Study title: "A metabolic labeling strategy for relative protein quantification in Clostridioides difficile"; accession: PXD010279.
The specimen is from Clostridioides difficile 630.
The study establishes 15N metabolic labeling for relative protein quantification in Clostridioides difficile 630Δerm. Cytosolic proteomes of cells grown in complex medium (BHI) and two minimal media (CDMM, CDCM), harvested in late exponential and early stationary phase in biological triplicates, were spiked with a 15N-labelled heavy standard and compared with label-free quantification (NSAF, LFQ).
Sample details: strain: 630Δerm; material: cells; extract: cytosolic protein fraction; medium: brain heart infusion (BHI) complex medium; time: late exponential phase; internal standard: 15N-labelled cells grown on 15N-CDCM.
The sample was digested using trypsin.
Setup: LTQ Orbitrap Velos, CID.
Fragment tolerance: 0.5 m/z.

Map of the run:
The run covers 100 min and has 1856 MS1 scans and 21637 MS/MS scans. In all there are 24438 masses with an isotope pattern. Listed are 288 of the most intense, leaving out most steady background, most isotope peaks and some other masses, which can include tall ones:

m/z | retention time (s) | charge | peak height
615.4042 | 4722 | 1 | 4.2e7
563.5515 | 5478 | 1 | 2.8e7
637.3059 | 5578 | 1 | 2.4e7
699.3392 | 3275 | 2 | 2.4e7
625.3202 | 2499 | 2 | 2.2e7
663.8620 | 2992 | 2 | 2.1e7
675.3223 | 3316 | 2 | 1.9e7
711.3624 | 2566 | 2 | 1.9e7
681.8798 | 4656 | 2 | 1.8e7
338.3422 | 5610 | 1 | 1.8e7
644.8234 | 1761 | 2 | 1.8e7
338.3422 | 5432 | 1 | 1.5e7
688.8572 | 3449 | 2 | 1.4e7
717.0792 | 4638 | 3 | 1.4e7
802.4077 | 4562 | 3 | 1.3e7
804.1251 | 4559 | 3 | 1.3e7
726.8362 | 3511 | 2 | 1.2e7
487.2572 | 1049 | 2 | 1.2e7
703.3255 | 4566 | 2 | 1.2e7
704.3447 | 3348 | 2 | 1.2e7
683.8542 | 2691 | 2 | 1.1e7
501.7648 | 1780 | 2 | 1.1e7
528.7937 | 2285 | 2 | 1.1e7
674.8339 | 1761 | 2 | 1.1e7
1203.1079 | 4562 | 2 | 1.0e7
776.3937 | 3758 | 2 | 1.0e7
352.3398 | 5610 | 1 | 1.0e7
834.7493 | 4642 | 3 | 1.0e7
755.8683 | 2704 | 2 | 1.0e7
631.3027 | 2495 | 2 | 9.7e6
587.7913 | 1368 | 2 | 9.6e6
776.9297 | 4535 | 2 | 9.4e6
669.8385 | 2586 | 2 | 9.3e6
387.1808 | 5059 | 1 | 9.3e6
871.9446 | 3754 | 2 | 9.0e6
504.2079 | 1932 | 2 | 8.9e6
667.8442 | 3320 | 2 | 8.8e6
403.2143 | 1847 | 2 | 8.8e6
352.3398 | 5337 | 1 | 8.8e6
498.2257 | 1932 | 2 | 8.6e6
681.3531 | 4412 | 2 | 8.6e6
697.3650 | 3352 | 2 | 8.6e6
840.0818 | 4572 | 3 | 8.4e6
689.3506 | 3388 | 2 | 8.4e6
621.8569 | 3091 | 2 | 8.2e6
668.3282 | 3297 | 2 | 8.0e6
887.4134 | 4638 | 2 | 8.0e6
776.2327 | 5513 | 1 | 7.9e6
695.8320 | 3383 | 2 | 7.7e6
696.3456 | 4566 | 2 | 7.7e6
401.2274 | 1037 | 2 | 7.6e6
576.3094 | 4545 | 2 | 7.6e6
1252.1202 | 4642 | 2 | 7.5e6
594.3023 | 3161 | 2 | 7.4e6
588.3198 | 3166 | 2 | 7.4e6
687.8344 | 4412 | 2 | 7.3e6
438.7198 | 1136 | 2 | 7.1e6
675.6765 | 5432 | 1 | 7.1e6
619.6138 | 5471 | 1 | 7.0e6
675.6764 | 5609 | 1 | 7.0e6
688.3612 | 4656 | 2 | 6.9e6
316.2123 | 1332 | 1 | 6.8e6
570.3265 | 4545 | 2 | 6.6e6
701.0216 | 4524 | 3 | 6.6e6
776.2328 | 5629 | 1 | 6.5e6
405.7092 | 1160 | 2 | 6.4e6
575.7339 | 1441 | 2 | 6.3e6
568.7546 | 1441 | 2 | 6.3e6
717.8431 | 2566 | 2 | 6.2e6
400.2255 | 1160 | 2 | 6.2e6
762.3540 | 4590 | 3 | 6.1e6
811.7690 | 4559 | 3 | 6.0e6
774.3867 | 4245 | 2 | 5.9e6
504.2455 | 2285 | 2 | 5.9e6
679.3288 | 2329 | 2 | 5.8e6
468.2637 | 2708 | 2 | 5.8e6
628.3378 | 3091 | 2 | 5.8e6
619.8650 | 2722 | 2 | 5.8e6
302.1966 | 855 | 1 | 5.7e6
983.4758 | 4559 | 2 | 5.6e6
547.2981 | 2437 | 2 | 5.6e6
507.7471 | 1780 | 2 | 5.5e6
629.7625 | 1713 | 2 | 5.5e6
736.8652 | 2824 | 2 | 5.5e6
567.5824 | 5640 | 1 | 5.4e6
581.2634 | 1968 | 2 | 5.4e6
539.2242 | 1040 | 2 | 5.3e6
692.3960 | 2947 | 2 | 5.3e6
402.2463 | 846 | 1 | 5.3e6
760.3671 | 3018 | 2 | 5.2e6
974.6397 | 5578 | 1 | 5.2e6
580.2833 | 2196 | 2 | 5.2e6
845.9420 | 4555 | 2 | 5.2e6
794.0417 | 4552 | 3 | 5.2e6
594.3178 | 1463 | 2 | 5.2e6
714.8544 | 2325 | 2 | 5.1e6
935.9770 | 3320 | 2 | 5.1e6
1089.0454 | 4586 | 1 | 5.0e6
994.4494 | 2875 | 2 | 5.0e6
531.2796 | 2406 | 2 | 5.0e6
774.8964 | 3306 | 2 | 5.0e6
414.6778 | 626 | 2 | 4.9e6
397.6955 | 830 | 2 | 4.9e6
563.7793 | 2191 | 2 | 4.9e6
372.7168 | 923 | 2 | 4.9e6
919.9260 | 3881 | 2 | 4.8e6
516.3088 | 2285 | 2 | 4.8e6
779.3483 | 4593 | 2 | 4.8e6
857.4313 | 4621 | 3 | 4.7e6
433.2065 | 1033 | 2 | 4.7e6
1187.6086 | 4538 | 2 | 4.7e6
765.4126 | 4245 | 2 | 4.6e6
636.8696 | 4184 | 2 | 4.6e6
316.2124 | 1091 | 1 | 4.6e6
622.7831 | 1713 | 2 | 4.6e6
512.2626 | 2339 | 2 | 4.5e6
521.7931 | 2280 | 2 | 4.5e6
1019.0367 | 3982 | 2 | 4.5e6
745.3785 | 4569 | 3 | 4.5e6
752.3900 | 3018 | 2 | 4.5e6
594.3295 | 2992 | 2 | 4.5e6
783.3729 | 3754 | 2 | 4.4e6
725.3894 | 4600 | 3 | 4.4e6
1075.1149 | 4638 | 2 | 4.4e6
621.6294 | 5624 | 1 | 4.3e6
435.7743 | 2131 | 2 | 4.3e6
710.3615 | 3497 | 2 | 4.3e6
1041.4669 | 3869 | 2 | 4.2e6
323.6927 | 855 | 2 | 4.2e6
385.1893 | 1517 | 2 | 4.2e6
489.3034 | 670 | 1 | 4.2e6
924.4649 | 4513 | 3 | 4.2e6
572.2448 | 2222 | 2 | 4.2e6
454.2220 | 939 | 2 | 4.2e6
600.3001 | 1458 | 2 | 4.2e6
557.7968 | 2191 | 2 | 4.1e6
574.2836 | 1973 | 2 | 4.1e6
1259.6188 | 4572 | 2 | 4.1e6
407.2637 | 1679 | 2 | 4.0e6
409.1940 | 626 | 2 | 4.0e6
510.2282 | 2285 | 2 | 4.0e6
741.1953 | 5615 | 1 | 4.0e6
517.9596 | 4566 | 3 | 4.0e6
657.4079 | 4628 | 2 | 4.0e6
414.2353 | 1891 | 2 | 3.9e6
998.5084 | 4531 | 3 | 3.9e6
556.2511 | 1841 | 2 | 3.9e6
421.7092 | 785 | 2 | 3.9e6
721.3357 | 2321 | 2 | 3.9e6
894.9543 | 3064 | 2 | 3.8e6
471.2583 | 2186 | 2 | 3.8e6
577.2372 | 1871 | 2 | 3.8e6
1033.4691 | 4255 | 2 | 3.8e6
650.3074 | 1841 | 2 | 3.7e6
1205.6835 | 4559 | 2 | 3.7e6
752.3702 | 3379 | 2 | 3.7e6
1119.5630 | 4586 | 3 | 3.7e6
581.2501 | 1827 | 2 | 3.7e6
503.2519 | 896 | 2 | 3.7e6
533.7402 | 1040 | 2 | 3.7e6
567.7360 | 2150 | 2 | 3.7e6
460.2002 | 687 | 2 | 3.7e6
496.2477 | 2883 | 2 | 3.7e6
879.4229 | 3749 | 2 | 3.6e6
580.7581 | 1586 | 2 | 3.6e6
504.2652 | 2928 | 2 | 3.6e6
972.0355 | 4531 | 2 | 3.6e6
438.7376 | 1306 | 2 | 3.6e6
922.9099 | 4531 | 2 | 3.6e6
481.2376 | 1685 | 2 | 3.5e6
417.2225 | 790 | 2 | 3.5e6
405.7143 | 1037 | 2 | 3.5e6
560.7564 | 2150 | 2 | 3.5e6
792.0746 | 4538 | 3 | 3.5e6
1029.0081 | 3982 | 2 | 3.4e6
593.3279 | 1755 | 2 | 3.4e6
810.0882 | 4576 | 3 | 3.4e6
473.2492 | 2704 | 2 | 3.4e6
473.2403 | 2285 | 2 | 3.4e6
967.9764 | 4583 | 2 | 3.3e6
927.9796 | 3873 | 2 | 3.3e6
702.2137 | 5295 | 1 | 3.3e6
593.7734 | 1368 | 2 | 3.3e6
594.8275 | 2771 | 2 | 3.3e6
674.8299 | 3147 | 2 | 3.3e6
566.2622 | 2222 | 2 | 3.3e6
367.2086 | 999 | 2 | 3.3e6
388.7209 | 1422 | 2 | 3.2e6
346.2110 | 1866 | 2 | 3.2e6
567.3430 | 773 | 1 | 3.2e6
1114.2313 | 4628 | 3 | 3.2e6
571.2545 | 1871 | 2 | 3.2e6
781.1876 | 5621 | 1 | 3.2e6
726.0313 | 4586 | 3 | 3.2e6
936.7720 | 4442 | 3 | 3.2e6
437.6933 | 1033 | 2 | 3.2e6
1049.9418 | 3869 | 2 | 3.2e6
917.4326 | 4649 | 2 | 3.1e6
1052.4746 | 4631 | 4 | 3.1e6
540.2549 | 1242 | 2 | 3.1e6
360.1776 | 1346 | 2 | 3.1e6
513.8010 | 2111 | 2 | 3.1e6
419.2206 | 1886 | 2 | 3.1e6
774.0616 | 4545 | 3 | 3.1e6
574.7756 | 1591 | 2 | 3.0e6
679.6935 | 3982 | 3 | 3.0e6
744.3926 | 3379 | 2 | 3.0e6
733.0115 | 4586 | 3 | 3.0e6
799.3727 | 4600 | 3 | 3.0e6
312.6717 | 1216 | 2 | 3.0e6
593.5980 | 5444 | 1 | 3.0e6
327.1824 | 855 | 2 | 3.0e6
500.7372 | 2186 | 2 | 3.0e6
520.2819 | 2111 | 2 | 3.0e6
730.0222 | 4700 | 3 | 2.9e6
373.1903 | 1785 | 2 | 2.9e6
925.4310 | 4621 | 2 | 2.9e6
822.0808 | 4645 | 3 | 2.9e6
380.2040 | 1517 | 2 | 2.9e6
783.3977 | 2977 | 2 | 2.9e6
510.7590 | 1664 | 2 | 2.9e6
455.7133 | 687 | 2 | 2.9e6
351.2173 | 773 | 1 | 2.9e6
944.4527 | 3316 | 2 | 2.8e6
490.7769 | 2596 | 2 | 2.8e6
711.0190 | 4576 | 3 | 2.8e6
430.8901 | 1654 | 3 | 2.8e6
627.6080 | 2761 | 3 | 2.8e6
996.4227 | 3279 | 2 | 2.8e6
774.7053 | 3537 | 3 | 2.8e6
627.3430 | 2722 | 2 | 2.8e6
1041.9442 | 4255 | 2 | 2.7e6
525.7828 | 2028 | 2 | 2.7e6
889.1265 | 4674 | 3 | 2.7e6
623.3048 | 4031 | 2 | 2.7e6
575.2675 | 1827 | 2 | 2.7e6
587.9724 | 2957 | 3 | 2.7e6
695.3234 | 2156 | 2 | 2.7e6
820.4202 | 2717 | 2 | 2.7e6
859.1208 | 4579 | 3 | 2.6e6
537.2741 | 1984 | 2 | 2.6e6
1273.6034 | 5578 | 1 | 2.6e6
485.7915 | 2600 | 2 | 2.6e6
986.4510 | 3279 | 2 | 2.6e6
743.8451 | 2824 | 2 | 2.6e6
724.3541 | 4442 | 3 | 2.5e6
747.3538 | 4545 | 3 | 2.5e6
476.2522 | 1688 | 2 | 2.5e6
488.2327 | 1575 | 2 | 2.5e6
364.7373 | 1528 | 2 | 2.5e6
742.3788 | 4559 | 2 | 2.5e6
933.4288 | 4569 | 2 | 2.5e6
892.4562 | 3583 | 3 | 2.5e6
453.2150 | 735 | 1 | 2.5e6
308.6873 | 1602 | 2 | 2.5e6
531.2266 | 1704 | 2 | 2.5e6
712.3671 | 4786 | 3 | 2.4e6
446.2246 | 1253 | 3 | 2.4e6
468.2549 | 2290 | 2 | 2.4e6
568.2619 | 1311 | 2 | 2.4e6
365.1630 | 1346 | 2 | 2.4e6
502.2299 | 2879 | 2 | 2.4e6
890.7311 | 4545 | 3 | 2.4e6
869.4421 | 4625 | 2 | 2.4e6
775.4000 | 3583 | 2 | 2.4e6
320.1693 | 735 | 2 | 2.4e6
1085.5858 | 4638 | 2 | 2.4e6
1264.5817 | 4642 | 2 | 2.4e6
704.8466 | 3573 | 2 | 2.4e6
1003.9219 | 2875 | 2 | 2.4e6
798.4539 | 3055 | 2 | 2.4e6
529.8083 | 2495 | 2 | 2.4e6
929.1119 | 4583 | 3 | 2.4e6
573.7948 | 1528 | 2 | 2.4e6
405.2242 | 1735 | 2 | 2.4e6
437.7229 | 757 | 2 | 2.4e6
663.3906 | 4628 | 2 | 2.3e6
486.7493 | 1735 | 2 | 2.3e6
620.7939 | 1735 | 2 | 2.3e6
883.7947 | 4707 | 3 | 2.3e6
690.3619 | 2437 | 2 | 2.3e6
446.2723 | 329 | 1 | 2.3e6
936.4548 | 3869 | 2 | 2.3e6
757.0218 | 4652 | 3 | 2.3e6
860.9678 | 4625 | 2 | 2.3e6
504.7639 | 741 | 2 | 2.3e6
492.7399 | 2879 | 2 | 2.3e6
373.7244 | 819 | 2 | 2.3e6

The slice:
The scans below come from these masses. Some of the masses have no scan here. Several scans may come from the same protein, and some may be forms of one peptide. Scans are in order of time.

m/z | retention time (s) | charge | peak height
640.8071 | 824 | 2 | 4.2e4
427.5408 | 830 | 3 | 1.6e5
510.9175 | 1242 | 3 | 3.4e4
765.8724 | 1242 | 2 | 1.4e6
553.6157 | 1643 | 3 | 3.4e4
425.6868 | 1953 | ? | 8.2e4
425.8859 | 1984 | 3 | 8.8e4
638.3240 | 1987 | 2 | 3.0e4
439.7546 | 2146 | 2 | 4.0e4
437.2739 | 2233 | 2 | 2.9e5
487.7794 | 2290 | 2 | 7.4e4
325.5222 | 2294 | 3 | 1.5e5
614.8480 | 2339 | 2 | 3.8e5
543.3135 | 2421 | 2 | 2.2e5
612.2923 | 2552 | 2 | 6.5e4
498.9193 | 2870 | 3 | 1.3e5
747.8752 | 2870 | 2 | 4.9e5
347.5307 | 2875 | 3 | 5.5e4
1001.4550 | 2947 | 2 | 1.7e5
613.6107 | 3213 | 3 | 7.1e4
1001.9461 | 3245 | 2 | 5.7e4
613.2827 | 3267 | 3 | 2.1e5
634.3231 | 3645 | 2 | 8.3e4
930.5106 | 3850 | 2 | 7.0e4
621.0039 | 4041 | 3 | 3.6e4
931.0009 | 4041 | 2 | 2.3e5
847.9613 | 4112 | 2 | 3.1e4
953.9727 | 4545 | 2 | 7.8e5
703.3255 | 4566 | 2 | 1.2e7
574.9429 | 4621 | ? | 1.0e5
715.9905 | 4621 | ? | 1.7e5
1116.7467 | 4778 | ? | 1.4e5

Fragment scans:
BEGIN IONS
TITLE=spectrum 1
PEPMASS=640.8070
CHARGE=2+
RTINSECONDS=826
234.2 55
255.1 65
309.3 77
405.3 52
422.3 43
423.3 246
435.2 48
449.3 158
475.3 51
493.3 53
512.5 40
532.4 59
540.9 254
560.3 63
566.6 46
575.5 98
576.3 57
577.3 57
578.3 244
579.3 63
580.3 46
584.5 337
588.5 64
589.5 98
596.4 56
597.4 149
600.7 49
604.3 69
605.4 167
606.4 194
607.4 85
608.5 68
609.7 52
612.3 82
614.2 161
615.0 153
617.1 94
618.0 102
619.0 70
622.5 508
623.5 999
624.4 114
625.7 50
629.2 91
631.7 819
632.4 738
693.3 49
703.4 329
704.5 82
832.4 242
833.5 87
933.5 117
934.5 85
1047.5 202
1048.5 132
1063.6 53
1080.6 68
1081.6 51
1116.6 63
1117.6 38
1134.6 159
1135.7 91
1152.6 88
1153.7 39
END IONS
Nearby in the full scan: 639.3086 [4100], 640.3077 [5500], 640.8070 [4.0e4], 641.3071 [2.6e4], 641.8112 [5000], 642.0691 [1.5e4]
Top candidate: LSGSSRDETNSK
Confidence in the match: 99%
From: Cell wall binding protein cwp13 (cwp13, Q186V9)
Ion assignments: y2 234.2, y4 449.3, y5 578.3, y6 693.3, y9^2+ 512.5, y10 1080.6, y10^2+ 540.9, y11^2+ 584.5, b6 588.5, b7 703.4, b8 832.4, b9 933.5, b10 1047.5, b11 1134.6, y10-NH3 1063.6, y11-H2O^2+ 575.5, b11-H2O 1116.6, prec-H2O^2+ 631.7, y5 M+1 579.3, b7 M+1 704.5, b8 M+1 833.5, b9 M+1 934.5, b10 M+1 1048.5, y10 M+1 1081.6, b11 M+1 1135.7

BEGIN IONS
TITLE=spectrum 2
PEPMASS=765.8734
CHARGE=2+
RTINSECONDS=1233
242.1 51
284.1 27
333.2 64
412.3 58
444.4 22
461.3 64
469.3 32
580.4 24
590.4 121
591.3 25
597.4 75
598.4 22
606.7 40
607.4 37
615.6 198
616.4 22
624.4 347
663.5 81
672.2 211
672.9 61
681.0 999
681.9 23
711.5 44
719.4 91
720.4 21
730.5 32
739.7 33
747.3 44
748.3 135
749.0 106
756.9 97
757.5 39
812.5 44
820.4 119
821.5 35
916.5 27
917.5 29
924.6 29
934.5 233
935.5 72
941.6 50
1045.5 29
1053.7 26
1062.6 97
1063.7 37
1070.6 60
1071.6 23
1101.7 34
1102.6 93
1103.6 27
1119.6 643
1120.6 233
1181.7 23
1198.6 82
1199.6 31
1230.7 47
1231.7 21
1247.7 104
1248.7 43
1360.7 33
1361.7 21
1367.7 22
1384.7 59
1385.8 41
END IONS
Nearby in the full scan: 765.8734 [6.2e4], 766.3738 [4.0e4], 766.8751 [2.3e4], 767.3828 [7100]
Top candidate: AVLQGQNTEEQGEK
Confidence in the match: 99%
From: PTS system, beta-glucoside-specific IIABC component, bglF5 (bglF5, Q184X5)
Ion assignments: y3 333.2, y4 461.3, y5 590.4, y6 719.4, y7 820.4, y8 934.5, y9 1062.6, y10 1119.6, y11 1247.7, y11^2+ 624.4, y12 1360.7, y12^2+ 681.0, y13^2+ 730.5, b3 284.1, b4 412.3, b5 469.3, b6 597.4, b7 711.5, b8 812.5, b9 941.6, b10 1070.6, b11 1198.6, b13 1384.7, y4-NH3 444.4, y8-H2O 916.5, y8-NH3 917.5, y9-NH3 1045.5, y10-NH3 1102.6, y11-NH3 1230.7, y11-H2O^2+ 615.6, b6-NH3 580.4, b9-NH3 924.6, b10-NH3 1053.7, b11-NH3 1181.7, b13-NH3 1367.7, prec-H2O^2+ 756.9, y5 M+1 591.3, b6 M+1 598.4, y6 M+1 720.4, y7 M+1 821.5, y8 M+1 935.5, y9 M+1 1063.7, b10 M+1 1071.6, y10-NH3 M+1 1103.6, y10 M+1 1120.6, b11 M+1 1199.6, y11-NH3 M+1 1231.7, y11 M+1 1248.7, y12 M+1 1361.7, b13 M+1 1385.8

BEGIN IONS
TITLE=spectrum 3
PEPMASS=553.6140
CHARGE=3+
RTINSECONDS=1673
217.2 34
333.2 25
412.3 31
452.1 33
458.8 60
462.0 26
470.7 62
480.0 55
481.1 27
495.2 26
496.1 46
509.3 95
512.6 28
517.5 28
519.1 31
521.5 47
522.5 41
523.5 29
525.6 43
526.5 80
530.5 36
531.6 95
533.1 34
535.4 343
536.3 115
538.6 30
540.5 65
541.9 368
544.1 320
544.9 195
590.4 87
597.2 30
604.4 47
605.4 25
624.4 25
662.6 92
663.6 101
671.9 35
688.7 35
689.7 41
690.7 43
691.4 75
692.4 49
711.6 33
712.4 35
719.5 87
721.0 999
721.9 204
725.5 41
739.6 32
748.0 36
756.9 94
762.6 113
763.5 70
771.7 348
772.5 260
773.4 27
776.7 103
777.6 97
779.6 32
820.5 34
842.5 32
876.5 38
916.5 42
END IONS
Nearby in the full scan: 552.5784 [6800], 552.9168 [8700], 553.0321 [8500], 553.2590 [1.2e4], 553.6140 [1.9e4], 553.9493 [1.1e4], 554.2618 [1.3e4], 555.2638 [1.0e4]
Against scan 2, this peptide measures about 128.09 Da heavier. Recurring here: scan 2's y3, y5, y6, y7 and y11^2+. Moved by the same mass: that scan's b4 to 540.5 (b5 here), b6 to 725.5 (b7 here).
Top candidate: KAVLQGQNTEEQGEK
Confidence in the match: 99%
From: PTS system, beta-glucoside-specific IIABC component, bglF5 (bglF5, Q184X5)
Ion assignments: y3 333.2, y5 590.4, y6 719.5, y7 820.5, y11^2+ 624.4, b5 540.5, b7 725.5, b10^2+ 535.4, b10-H2O^2+ 526.5, b14^2+ or y14-H2O^2+ 756.9

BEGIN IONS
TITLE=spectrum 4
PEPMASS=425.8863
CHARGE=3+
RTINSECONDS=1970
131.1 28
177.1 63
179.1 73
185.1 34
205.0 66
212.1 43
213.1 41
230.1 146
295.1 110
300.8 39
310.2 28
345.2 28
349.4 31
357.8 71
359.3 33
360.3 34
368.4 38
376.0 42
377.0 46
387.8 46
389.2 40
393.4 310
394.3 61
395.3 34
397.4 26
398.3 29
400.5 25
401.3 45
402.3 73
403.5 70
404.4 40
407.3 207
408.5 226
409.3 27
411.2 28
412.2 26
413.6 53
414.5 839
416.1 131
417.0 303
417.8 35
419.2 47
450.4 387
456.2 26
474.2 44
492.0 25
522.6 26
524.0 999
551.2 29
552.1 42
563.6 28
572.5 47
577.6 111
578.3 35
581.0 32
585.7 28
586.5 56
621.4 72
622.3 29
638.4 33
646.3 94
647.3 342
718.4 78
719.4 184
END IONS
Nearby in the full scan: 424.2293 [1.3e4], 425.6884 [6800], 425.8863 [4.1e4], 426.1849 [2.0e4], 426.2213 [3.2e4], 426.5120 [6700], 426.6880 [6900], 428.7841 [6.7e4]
Top candidate: DNFNANIRPSK
Confidence in the match: 99%
From: Cell wall binding protein cwp13 (cwp13, Q186V9)
Ion assignments: y7^2+ 393.4, y8^2+ 450.4, y9^2+ 524.0, b2 230.1

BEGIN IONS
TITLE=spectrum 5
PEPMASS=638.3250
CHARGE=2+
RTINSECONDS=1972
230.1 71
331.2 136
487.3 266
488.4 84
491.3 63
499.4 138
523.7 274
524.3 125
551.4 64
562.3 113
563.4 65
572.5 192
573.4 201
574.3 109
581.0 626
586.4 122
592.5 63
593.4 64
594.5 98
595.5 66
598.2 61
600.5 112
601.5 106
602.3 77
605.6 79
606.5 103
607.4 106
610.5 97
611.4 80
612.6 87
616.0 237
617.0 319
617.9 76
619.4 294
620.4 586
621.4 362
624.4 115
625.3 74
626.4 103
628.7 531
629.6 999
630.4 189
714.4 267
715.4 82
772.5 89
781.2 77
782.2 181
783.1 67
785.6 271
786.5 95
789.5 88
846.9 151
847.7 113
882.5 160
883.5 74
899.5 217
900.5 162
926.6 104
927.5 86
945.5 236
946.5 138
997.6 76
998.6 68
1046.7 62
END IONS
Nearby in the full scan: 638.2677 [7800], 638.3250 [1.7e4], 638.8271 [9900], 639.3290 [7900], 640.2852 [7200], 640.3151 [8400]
Top candidate: DNFNANIRPSK
Confidence in the match: 99%
From: Cell wall binding protein cwp13 (cwp13, Q186V9)
Ion assignments: y3 331.2, y4 487.3, y5 600.5, y6 714.4, y7 785.6, y8 899.5, y9 1046.7, y10^2+ 581.0, b2 230.1, b4 491.3, b5 562.3, b7 789.5, b8 945.5, y8-NH3 882.5, prec-H2O^2+ 629.6, y4 M+1 488.4, y6 M+1 715.4, y7 M+1 786.5, y8-NH3 M+1 883.5, b8 M+1 946.5

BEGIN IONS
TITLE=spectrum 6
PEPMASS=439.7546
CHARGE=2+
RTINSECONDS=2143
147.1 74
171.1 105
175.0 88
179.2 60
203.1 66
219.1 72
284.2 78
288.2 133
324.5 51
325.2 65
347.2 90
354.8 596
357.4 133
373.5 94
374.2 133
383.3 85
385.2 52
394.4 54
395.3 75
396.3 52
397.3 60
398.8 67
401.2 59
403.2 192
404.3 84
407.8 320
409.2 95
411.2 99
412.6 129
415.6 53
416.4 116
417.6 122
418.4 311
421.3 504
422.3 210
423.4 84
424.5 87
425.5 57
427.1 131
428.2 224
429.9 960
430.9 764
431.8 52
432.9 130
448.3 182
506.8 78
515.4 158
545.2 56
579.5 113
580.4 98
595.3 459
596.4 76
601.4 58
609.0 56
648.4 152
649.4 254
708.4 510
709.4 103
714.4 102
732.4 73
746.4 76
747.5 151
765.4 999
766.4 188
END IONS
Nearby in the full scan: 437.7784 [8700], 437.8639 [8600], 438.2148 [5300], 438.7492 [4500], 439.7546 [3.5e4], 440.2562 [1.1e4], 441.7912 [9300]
Top candidate: LGLM(+15.99)TSIK
Confidence in the match: 99%
From: Cell wall binding protein cwp13 (cwp13, Q186V9)
Ion assignments: y1 147.1, y3 347.2, y4 448.3, y5 595.3, y6 708.4, y6^2+ 354.8, y7 765.4, y7^2+ 383.3, b2 171.1, b3 284.2, b7 732.4, b6-H2O 601.4, b7-H2O 714.4, a4 403.2, y5 M+1 596.4, y6 M+1 709.4, y7 M+1 766.4

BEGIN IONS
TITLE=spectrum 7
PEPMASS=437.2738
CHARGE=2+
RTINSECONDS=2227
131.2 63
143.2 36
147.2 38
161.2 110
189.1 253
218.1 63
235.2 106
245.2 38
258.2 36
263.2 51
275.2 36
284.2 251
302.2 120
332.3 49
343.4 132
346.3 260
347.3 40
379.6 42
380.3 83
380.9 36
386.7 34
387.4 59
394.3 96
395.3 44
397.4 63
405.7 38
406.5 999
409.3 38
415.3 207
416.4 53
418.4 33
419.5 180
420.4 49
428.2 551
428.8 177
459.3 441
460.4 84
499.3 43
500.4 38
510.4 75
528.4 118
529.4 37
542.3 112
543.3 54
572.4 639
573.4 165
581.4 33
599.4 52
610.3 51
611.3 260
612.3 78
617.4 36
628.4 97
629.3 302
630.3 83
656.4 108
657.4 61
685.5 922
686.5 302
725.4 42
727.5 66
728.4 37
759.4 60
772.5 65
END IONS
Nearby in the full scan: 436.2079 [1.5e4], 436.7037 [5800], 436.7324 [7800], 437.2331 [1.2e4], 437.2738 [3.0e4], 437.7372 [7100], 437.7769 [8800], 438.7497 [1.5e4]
Top candidate: TSLLLAQK
Confidence in the match: 99%
From: Cell wall binding protein cwp13 (cwp13, Q186V9)
Ion assignments: y1 147.2, y2 275.2, y3 346.3, y4 459.3, y5 572.4, y6 685.5, y6^2+ 343.4, y7 772.5, b2 189.1, b3 302.2, b4 415.3, b5 528.4, b6 599.4, b7 727.5, y2-NH3 258.2, b3-H2O 284.2, b5-H2O 510.4, b6-H2O 581.4, a2 161.2, prec-H2O^2+ 428.2, b4 M+1 416.4, y4 M+1 460.4, b5 M+1 529.4, y5 M+1 573.4, y6 M+1 686.5, b7 M+1 728.4

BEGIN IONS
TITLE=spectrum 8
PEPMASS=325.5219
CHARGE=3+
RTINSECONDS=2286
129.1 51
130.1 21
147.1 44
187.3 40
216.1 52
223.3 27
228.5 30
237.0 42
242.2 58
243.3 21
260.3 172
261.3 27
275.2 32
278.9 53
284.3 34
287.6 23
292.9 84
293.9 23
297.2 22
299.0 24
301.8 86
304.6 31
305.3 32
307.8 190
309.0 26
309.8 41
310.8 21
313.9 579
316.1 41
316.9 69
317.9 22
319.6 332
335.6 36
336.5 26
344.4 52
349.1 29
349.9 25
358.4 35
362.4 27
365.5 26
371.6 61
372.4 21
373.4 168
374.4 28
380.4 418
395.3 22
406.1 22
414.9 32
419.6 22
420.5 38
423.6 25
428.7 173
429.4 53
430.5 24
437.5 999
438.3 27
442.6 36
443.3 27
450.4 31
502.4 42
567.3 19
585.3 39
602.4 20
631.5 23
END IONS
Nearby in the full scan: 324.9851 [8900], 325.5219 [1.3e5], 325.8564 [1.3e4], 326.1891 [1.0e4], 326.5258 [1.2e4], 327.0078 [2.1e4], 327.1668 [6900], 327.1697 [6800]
Top candidate: TNKEELLK
Confidence in the match: 99%
From: PTS system, beta-glucoside-specific IIABC component, bglF5 (bglF5, Q184X5)
Ion assignments: y1 147.1, y2 260.3, y3 373.4, y4 502.4, y5 631.5, y6^2+ 380.4, y7^2+ 437.5, b2 216.1, b5 602.4, b5^2+ 301.8, b5-H2O^2+ 292.9, y7-H2O^2+ or y7-NH3^2+ 428.7, prec-H2O^3+ 319.6, y3 M+1 374.4

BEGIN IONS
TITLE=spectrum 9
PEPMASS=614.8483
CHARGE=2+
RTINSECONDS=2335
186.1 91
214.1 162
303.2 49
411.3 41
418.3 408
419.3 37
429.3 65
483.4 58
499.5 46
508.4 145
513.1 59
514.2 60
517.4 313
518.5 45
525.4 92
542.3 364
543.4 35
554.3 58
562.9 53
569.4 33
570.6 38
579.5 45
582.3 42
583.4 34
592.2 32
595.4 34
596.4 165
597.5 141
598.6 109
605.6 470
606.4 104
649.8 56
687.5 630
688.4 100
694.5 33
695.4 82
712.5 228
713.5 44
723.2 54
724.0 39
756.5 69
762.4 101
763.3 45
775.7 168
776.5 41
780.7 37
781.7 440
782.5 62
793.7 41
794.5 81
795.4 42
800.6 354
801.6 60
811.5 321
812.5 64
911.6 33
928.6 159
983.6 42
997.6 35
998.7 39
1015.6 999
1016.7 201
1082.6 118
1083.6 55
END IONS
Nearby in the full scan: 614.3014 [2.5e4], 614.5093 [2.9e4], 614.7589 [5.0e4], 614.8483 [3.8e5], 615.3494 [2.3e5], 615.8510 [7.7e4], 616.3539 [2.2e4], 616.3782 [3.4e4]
Top candidate: NVSQIAVVN(+0.98)GVK
Confidence in the match: 98%
From: Cell wall binding protein cwp13 (cwp13, Q186V9)
Ion assignments: y3 303.2, y4 418.3, y5 517.4, y7 687.5, y8 800.6, y9 928.6, y10 1015.6, y10^2+ 508.4, b2 214.1, b4 429.3, b5 542.3, b7 712.5, b8 811.5, b10 983.6, b11 1082.6, y9-NH3 911.6, y10-H2O 997.6, y10-NH3 998.7, b4-H2O 411.3, b5-NH3 525.4, b6-H2O 595.4, b6-NH3 596.4, b7-H2O 694.5, b7-NH3 695.4, b8-NH3 794.5, a2 186.1, prec-H2O^2+ 605.6, y4 M+1 419.3, y5 M+1 518.5, b5 M+1 543.4, y7 M+1 688.4, b7 M+1 713.5, b8-NH3 M+1 795.4, y8 M+1 801.6, b8 M+1 812.5, y10 M+1 1016.7, b11 M+1 1083.6

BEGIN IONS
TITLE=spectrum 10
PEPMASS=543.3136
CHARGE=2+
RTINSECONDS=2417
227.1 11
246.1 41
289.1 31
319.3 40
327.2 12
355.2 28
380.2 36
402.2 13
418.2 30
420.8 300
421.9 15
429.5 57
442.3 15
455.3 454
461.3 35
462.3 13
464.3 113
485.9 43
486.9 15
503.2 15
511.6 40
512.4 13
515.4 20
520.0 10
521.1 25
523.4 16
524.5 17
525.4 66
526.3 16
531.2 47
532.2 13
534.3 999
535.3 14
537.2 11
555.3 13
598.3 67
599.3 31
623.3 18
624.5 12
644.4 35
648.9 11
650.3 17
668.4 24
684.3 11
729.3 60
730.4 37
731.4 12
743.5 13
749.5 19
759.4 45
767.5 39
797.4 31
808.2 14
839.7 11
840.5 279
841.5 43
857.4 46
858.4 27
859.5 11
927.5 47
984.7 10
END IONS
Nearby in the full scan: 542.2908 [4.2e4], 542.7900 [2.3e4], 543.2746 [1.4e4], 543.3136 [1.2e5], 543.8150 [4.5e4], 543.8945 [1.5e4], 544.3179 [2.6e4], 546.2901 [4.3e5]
Top candidate: TGSPVILVGDK
Confidence in the match: 99%
From: Cell wall binding protein cwp13 (cwp13, Q186V9)
Ion assignments: y3 319.3, y4 418.2, y5 531.2, y6 644.4, y8 840.5, y8^2+ 420.8, y9 927.5, y9^2+ 464.3, b3 246.1, b7 668.4, b8 767.5, y9-H2O^2+ 455.3, prec-H2O^2+ 534.3, y5 M+1 532.2, y8 M+1 841.5

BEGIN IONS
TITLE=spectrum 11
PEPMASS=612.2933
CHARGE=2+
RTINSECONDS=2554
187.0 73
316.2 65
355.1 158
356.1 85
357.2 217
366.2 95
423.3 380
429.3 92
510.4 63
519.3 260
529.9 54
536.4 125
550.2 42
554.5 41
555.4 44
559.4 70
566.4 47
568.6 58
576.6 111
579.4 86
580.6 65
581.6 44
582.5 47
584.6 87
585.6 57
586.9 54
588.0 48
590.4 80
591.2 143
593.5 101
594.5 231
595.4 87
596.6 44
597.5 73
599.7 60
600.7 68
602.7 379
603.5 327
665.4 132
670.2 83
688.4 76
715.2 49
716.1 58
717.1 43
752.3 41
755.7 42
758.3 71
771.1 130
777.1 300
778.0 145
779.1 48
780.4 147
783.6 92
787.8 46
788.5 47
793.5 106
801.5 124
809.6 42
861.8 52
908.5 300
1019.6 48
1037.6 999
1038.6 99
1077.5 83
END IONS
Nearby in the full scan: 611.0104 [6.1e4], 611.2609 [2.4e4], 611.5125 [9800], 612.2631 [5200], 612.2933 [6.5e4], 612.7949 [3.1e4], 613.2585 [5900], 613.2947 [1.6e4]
Top candidate: SVEDQEIFEK
Confidence in the match: 99%
From: Cell shape-determining protein MreB (mreB2, Q18B05)
Ion assignments: y3 423.3, y4 536.4, y5 665.4, y6 793.5, y7 908.5, y8 1037.6, b2 187.0, b3 316.2, b5 559.4, b6 688.4, b7 801.5, b9 1077.5, y8-H2O 1019.6, b6-H2O 670.2, y8^2+ or y4-NH3 519.3, y8 M+1 1038.6

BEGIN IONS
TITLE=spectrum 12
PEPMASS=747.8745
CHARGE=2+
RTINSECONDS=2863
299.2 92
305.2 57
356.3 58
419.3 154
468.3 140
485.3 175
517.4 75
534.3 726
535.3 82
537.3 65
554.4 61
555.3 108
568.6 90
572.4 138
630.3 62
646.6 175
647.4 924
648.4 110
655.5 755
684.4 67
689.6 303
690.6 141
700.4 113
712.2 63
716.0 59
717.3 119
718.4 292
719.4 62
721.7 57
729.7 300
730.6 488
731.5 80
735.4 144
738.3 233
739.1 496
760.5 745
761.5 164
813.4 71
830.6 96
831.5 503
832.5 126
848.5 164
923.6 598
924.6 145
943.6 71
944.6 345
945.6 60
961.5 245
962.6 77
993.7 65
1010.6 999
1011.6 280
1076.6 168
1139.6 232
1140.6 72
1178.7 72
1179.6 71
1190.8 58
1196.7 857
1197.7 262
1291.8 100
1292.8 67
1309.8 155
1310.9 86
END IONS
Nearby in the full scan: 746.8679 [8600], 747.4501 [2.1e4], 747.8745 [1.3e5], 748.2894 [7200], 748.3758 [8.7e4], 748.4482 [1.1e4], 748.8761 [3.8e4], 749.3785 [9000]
Top candidate: ANLGESYIIDNTGK
Confidence in the match: 99%
From: Cell wall binding protein cwp13 (cwp13, Q186V9)
Ion assignments: y3 305.2, y4 419.3, y5 534.3, y6 647.4, y7 760.5, y8 923.6, y9 1010.6, y10 1139.6, y11 1196.7, y12 1309.8, y12^2+ 655.5, b3 299.2, b4 356.3, b5 485.3, b6 572.4, b7 735.4, b8 848.5, b9 961.5, b10 1076.6, b12 1291.8, y5-NH3 517.4, y6-NH3 630.3, y9-NH3 993.7, y11-H2O 1178.7, b5-NH3 468.3, b6-H2O 554.4, b6-NH3 555.3, b7-NH3 718.4, b8-NH3 831.5, b9-H2O 943.6, b9-NH3 944.6, prec-H2O^2+ 739.1, y5 M+1 535.3, y6 M+1 648.4, b7-NH3 M+1 719.4, y7 M+1 761.5, b8-NH3 M+1 832.5, y8 M+1 924.6, b9-NH3 M+1 945.6, b9 M+1 962.6, y9 M+1 1011.6, y10 M+1 1140.6, y11 M+1 1197.7, b12 M+1 1292.8, y12 M+1 1310.9

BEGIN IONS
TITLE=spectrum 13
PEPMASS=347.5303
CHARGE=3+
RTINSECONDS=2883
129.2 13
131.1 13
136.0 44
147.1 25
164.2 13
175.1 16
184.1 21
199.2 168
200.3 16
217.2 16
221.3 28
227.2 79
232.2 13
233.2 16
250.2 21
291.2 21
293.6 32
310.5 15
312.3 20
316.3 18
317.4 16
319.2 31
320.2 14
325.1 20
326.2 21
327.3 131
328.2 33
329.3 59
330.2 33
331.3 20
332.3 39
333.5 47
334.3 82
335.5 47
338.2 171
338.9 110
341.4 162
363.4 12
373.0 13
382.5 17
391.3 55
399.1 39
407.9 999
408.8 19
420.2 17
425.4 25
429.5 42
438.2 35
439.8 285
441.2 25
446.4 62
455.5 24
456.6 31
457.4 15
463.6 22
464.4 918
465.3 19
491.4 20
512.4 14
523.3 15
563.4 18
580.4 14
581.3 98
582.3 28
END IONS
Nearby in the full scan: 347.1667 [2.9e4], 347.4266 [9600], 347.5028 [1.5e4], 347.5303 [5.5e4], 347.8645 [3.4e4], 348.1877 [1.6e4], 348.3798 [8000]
Top candidate: IIDNFYKK
Confidence in the match: 90%
From: Cell wall binding protein cwp13 (cwp13, Q186V9)
Ion assignments: y1 147.1, y6^2+ 407.9, y7^2+ 464.4, b2 227.2, a2 199.2, Y immonium 136.0

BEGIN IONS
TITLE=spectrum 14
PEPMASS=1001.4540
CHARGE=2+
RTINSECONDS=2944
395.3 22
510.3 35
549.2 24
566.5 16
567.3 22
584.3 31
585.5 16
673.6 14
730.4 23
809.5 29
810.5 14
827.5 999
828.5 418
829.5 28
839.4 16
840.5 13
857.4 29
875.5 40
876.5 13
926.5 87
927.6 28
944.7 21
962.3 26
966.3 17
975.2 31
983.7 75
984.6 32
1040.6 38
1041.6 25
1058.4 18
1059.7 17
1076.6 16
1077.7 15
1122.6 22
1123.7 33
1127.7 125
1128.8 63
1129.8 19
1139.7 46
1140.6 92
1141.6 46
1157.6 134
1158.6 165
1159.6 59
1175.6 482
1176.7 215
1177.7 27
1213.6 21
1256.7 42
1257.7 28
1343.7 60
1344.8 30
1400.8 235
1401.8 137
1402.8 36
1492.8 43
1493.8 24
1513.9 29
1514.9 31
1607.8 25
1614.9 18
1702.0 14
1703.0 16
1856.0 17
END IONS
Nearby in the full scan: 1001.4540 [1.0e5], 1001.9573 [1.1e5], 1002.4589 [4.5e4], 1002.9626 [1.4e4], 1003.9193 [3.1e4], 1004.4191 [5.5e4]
Top candidate: NGESTIGSESNVPGYDTFK
Confidence in the match: 99%
From: Cell wall binding protein cwp13 (cwp13, Q186V9)
Ion assignments: y3 395.3, y4 510.3, y6 730.4, y7 827.5, y8 926.5, y9 1040.6, y10 1127.7, y11 1256.7, y12 1343.7, y13 1400.8, y14 1513.9, b9 875.5, b11 1076.6, b12 1175.6, b15 1492.8, b16 1607.8, b18 1856.0, y7-H2O 809.5, b6-H2O 584.3, b9-H2O 857.4, b12-H2O 1157.6, b12-NH3 1158.6, y7 M+1 828.5, b9 M+1 876.5, y8 M+1 927.6, y9 M+1 1041.6, y10 M+1 1128.8, b12-NH3 M+1 1159.6, b12 M+1 1176.7, y11 M+1 1257.7, y12 M+1 1344.8, y13 M+1 1401.8, b15 M+1 1493.8, y14 M+1 1514.9

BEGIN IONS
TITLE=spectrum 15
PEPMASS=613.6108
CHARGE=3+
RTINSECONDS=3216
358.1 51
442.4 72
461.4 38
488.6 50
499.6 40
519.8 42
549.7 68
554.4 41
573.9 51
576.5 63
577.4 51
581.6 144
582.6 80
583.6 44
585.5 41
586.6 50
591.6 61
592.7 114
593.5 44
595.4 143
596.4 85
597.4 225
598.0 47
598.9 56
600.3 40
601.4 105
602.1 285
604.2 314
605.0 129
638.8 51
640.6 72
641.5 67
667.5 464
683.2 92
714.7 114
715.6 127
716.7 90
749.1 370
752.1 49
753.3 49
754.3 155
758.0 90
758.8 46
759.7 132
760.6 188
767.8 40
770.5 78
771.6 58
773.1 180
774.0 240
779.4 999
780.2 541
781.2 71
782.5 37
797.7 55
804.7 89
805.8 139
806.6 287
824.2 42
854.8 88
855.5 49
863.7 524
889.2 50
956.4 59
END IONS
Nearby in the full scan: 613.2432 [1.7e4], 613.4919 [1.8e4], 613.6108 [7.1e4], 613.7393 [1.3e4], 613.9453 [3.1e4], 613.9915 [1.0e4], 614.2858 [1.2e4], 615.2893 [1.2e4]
Top candidate: LN(+0.98)NYGDYDLSEEHLR
Confidence in the match: 65%
Also possible: LNN(+0.98)YGDYDLSEEHLR (prob. 35%)
From: Cell wall binding protein cwp13 (cwp13, Q186V9)
Ion assignments, assuming the first: y4 554.4, y5 683.2, y6 770.5, y7^2+ 442.4, y9^2+ 581.6, y10^2+ 638.8, y11^2+ 667.5, y12^2+ 749.1, y13^2+ 805.8, y14^2+ 863.7, b8 956.4

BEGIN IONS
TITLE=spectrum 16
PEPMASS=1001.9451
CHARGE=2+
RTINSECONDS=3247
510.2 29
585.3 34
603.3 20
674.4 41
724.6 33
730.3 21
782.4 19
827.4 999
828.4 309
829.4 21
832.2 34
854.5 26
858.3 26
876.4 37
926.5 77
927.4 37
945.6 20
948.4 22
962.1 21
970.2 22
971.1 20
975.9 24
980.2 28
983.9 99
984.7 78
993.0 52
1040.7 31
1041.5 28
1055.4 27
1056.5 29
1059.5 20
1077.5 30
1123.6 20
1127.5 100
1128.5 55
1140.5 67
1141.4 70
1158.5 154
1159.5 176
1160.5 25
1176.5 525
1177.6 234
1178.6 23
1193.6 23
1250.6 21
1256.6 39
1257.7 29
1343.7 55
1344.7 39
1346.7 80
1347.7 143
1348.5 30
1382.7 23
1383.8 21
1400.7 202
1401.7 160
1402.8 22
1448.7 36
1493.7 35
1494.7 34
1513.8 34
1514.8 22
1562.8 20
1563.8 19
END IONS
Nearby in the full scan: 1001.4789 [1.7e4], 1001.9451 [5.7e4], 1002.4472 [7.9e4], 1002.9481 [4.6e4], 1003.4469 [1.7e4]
Against scan 14, this peptide measures about 0.98 Da heavier. Shared peaks include that scan's y4, y7, y8, y9, y10, y12, y13 and y14.
Top candidate: N(+0.98)GESTIGSESNVPGYDTFK
Confidence in the match: 95%
From: Cell wall binding protein cwp13 (cwp13, Q186V9)
Ion assignments: y4 510.2, y7 827.4, y8 926.5, y9 1040.7, y10 1127.5, y12 1343.7, y13 1400.7, y14 1513.8, b6 603.3, b9 876.4, b11 1077.5, b12 1176.5, b15 1493.7, y13-H2O 1382.7, b6-H2O 585.3, b9-H2O 858.3, b11-H2O 1059.5, b12-H2O 1158.5, b12-NH3 1159.5, prec-H2O^2+ 993.0, y7 M+1 828.4, y8 M+1 927.4, y10 M+1 1128.5, b12-NH3 M+1 1160.5, b12 M+1 1177.6, y12 M+1 1344.7, y13-H2O M+1 1383.8, y13 M+1 1401.7, b15 M+1 1494.7, y14 M+1 1514.8

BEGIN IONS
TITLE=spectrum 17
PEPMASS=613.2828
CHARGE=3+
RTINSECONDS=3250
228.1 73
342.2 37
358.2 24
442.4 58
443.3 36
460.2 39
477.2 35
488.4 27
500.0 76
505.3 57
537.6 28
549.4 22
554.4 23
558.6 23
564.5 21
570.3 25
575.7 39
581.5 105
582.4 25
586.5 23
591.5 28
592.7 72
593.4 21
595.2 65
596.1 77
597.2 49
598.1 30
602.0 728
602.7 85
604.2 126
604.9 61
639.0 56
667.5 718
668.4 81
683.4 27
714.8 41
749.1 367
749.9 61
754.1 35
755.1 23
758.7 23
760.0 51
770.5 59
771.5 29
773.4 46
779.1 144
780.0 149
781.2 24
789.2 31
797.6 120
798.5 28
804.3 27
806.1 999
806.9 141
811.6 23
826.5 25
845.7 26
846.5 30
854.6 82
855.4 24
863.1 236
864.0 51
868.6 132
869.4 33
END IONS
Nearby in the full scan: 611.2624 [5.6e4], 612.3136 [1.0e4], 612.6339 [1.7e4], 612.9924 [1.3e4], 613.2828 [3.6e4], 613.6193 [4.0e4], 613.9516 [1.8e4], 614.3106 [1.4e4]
Top candidate: LNNYGDYDLSEEHLR
Confidence in the match: 99%
From: Cell wall binding protein cwp13 (cwp13, Q186V9)
Ion assignments: y4 554.4, y5 683.4, y6 770.5, y9^2+ 581.5, y11^2+ 667.5, y12^2+ 749.1, y13^2+ 806.1, y14^2+ 863.1, b2 228.1, b4 505.3, y6 M+1 771.5

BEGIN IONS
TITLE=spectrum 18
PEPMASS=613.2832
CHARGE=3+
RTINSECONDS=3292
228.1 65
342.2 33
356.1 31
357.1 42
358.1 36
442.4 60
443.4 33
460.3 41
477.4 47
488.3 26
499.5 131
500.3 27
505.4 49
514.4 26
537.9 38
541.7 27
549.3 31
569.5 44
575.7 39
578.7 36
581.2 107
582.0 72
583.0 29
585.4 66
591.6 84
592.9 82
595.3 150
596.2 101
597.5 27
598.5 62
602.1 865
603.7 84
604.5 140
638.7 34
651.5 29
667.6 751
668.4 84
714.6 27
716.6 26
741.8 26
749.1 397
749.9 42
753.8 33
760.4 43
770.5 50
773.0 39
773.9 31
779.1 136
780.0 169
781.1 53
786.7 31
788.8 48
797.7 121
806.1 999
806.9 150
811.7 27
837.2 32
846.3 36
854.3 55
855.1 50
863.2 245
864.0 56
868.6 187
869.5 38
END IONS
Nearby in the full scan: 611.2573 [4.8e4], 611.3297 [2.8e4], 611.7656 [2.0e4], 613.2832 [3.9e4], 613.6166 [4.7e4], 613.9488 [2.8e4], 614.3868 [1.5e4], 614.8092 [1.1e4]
Same precursor as scan 17. Recurring here: scan 17's b2, b4, y6, y9^2+, y11^2+, y12^2+, y13^2+ and y14^2+.
Top candidate: LNNYGDYDLSEEHLR
Confidence in the match: 99%
From: Cell wall binding protein cwp13 (cwp13, Q186V9)
Ion assignments: y6 770.5, y7^2+ 442.4, y9^2+ 581.2, y11^2+ 667.6, y12^2+ 749.1, y13^2+ 806.1, y14^2+ 863.2, b2 228.1, b4 505.4

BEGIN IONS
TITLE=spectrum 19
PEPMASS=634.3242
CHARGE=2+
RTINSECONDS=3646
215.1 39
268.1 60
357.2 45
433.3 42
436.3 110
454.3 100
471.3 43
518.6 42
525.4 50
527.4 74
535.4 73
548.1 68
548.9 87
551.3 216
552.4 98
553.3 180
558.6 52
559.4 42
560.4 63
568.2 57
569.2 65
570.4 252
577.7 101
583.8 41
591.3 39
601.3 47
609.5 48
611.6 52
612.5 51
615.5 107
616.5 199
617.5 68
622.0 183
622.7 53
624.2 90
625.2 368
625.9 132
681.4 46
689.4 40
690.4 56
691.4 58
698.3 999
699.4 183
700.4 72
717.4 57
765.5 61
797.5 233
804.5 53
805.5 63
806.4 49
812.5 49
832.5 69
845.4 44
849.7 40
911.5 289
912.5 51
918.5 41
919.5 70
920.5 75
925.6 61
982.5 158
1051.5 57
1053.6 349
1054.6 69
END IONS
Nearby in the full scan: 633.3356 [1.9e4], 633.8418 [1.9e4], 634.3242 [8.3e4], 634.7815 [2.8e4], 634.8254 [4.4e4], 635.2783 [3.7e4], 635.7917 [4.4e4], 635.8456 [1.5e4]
Top candidate: ITAANVFDFNR
Confidence in the match: 99%
From: Cell wall binding protein cwp13 (cwp13, Q186V9)
Ion assignments: y3 436.3, y4 551.3, y5 698.3, y6 797.5, y7 911.5, y8 982.5, y9 1053.6, y9^2+ 527.4, y10^2+ 577.7, b2 215.1, b4 357.2, b5 471.3, b6 570.4, b7 717.4, b8 832.5, y5-NH3 681.4, b3-H2O 268.1, b5-NH3 454.3, b6-NH3 553.3, a8 804.5, prec-H2O^2+ 625.2, y7 M+1 912.5, y9 M+1 1054.6

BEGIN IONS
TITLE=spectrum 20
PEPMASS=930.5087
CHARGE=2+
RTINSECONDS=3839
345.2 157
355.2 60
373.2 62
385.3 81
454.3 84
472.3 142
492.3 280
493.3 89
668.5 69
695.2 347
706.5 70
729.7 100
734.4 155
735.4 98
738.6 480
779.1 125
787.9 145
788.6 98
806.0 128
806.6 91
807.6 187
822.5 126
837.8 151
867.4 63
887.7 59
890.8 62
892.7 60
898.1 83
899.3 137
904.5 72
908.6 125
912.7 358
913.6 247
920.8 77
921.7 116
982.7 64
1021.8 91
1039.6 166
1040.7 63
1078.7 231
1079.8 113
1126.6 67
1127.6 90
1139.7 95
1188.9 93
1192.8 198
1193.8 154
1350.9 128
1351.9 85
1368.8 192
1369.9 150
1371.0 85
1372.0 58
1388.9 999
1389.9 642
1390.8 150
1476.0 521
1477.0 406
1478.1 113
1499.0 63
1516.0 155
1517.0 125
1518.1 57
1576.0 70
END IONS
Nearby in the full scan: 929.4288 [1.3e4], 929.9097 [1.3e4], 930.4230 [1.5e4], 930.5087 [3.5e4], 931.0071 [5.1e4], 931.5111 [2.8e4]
Top candidate: GEVVSPVNGTITTIFPTK
Confidence in the match: 99%
From: PTS system, beta-glucoside-specific IIABC component, bglF5 (bglF5, Q184X5)
Ion assignments: y3 345.2, y4 492.3, y6 706.5, y7 807.6, y8 920.8, y9 1021.8, y10 1078.7, y11 1192.8, y13 1388.9, y13^2+ 695.2, y14 1476.0, y14^2+ 738.6, y16^2+ 837.8, b4 385.3, b5 472.3, b7 668.5, b14 1368.8, b15 1516.0, b5-H2O 454.3, b9-NH3 822.5, b14-H2O 1350.9, b15-NH3 1499.0, prec-H2O^2+ 921.7, y4 M+1 493.3, y10 M+1 1079.8, y11 M+1 1193.8, b14-H2O M+1 1351.9, b14 M+1 1369.9, y13 M+1 1389.9, y14 M+1 1477.0, b15 M+1 1517.0

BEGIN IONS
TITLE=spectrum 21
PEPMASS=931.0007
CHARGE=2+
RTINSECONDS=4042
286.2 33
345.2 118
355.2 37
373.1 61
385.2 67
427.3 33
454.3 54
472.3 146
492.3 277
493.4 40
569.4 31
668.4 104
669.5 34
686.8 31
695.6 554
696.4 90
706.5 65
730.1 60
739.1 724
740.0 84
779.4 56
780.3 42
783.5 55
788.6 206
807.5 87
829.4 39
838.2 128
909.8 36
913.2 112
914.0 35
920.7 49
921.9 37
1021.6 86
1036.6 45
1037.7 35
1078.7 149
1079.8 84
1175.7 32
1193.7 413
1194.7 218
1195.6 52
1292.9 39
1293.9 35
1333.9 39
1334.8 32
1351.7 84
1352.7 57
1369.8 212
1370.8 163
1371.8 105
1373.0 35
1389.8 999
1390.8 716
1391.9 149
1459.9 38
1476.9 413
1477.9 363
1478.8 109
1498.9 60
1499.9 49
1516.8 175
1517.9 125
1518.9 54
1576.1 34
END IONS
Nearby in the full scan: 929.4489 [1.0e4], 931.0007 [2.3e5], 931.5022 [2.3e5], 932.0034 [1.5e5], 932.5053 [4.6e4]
Top candidate: GEVVSPVDGTITTIFPTK
Confidence in the match: 99%
From: PTS system, beta-glucoside-specific IIABC component, bglF5 (bglF5, Q184X5) (or a close relative)
Ion assignments: y3 345.2, y4 492.3, y6 706.5, y7 807.5, y8 920.7, y9 1021.6, y10 1078.7, y11 1193.7, y12 1292.9, y13 1389.8, y13^2+ 695.6, y14 1476.9, y14^2+ 739.1, y15^2+ 788.6, y16^2+ 838.2, b3 286.2, b4 385.2, b5 472.3, b6 569.4, b7 668.4, b8 783.5, b14 1369.8, b15 1516.8, y11-H2O 1175.7, y14-NH3 1459.9, y15-H2O^2+ 779.4, b5-H2O 454.3, b11-H2O 1036.6, b14-H2O 1351.7, b15-H2O 1498.9, y4 M+1 493.4, b7 M+1 669.5, y8 M+1 921.9, b11-H2O M+1 1037.7, y10 M+1 1079.8, y11 M+1 1194.7, y12 M+1 1293.9, b14-H2O M+1 1352.7, b14 M+1 1370.8, y13 M+1 1390.8, y14 M+1 1477.9, b15 M+1 1517.9

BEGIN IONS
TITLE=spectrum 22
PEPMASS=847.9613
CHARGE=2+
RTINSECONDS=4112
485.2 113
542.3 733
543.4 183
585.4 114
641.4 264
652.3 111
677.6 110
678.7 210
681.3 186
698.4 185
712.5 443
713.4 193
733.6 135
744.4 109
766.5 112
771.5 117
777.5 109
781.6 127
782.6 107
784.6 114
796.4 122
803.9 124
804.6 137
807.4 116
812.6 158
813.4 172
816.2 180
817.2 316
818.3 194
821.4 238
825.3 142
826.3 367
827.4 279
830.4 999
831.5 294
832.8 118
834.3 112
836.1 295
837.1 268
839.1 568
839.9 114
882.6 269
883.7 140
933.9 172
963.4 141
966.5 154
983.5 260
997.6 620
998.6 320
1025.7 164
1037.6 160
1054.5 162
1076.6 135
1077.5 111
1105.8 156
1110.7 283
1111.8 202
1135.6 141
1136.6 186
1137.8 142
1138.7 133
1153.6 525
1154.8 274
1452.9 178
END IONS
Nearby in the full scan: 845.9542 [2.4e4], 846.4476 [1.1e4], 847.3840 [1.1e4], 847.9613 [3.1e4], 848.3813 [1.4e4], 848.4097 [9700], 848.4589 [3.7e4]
Top candidate: NQNDLIDGLAVGPLGAK
Confidence in the match: 90%
From: Cell wall binding protein cwp13 (cwp13, Q186V9)
Ion assignments: y5 485.2, y6 542.3, y7 641.4, y8 712.5, y10 882.6, y11 997.6, y12 1110.7, y15 1452.9, b5 585.4, b6 698.4, b7 813.4, b9 983.5, b10 1054.5, b11 1153.6, b6-NH3 681.3, b7-NH3 796.4, b9-NH3 966.5, b10-NH3 1037.6, b11-H2O 1135.6, b11-NH3 1136.6, prec-H2O^2+ 839.1, y6 M+1 543.4, y8 M+1 713.4, y10 M+1 883.7, y11 M+1 998.6, y12 M+1 1111.8, b11-NH3 M+1 1137.8, b11 M+1 1154.8

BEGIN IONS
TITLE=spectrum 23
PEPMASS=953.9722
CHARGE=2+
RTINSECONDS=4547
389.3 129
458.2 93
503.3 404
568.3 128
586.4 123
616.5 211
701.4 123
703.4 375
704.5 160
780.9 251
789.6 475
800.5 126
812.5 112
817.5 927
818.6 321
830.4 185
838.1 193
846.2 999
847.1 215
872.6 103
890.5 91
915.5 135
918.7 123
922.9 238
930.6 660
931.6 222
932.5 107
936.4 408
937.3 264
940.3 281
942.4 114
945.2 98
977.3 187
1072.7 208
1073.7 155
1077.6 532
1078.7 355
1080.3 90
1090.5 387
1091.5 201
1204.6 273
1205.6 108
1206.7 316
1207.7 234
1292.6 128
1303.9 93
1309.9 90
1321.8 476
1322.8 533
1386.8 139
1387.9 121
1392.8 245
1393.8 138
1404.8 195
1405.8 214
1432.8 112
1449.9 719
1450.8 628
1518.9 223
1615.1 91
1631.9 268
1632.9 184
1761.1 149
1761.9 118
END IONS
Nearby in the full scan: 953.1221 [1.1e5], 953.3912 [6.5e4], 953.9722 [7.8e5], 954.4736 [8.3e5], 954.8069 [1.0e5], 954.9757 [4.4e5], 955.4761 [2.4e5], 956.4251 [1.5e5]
Top candidate: SELQGADEFLNSLNIEK
Confidence in the match: 99%
From: Cell wall binding protein cwp13 (cwp13, Q186V9)
Ion assignments: y3 389.3, y4 503.3, y5 616.5, y6 703.4, y7 817.5, y8 930.6, y9 1077.6, y10 1206.7, y11 1321.8, y12 1392.8, y13 1449.9, y14^2+ 789.6, y15^2+ 846.2, b4 458.2, b6 586.4, b7 701.4, b8 830.4, b10 1090.5, b11 1204.6, b13 1404.8, b14 1518.9, b15 1631.9, b16 1761.1, y7-NH3 800.5, b6-H2O 568.3, b8-H2O 812.5, b13-H2O 1386.8, prec-H2O^2+ 945.2, y6 M+1 704.5, y7 M+1 818.6, y8 M+1 931.6, y9 M+1 1078.7, b10 M+1 1091.5, b11 M+1 1205.6, y10 M+1 1207.7, b13-H2O M+1 1387.9, y12 M+1 1393.8, b13 M+1 1405.8, y13 M+1 1450.8, b15 M+1 1632.9, b16 M+1 1761.9

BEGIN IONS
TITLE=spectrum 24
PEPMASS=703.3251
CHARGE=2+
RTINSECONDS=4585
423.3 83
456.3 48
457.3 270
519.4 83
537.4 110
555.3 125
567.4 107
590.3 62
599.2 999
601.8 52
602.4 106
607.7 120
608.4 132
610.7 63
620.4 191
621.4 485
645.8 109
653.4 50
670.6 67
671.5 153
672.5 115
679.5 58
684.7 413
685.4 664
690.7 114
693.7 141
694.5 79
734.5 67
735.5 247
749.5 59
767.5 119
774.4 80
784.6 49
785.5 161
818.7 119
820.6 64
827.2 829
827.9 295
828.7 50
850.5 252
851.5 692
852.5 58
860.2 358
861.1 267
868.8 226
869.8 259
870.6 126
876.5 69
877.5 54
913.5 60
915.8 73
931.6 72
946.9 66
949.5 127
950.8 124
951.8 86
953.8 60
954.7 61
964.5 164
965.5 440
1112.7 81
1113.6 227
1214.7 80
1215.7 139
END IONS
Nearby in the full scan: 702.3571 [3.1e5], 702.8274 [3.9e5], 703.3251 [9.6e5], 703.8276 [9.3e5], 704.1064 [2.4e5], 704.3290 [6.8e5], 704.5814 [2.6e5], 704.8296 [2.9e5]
Top candidate: unassigned

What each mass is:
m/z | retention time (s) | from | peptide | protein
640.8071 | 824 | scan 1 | LSGSSRDETNSK | cwp13
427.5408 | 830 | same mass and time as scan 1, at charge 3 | LSGSSRDETNSK | cwp13
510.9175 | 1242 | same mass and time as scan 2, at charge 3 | AVLQGQNTEEQGEK | bglF5
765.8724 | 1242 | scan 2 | AVLQGQNTEEQGEK | bglF5
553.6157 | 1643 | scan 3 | KAVLQGQNTEEQGEK | bglF5
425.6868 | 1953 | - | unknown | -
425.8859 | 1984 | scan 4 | DNFNANIRPSK | cwp13
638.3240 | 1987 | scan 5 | DNFNANIRPSK | cwp13
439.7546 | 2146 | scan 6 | LGLM(+15.99)TSIK | cwp13
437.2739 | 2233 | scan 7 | TSLLLAQK | cwp13
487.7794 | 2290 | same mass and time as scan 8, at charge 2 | TNKEELLK | bglF5
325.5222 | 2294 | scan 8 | TNKEELLK | bglF5
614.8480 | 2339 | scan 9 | NVSQIAVVN(+0.98)GVK | cwp13
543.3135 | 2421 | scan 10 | TGSPVILVGDK | cwp13
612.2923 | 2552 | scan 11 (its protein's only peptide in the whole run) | SVEDQEIFEK | mreB2 (rests on one peptide)
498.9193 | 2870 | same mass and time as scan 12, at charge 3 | ANLGESYIIDNTGK | cwp13
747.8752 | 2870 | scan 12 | ANLGESYIIDNTGK | cwp13
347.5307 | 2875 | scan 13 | IIDNFYKK | cwp13
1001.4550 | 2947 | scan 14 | NGESTIGSESNVPGYDTFK | cwp13
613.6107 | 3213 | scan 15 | LN(+0.98)NYGDYDLSEEHLR (site uncertain) | cwp13
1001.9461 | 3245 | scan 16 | N(+0.98)GESTIGSESNVPGYDTFK | cwp13
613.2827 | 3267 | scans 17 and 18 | LNNYGDYDLSEEHLR | cwp13
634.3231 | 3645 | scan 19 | ITAANVFDFNR | cwp13
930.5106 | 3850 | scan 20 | GEVVSPVNGTITTIFPTK | bglF5
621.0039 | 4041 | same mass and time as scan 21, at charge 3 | GEVVSPVDGTITTIFPTK | bglF5 (or a close relative)
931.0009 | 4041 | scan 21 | GEVVSPVDGTITTIFPTK | bglF5 (or a close relative)
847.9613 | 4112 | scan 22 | NQNDLIDGLAVGPLGAK | cwp13
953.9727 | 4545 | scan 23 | SELQGADEFLNSLNIEK | cwp13
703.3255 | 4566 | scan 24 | unknown | -
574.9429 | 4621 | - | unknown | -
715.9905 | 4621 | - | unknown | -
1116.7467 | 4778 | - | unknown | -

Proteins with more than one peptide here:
- Scans 1, 4, 5, 6, 7, 9, 10, 12, 13, 14, 15, 16, 17, 18, 19, 22 and 23: 13 peptides of Cell wall binding protein cwp13 (cwp13, Q186V9). These scans cover residues 94-101, 124-138, 270-280, 346-356, 430-448, 451-464, 605-612, 618-629, 655-671, 695-714 and 729-756 of its 795 residues.
- Scans 2, 3, 8, 20 and 21: 5 peptides of PTS system, beta-glucoside-specific IIABC component, bglF5 (bglF5, Q184X5). These scans cover residues 40-47, 79-93 and 502-519 of its 613 residues. 1 of the peptides could also come from a close relative.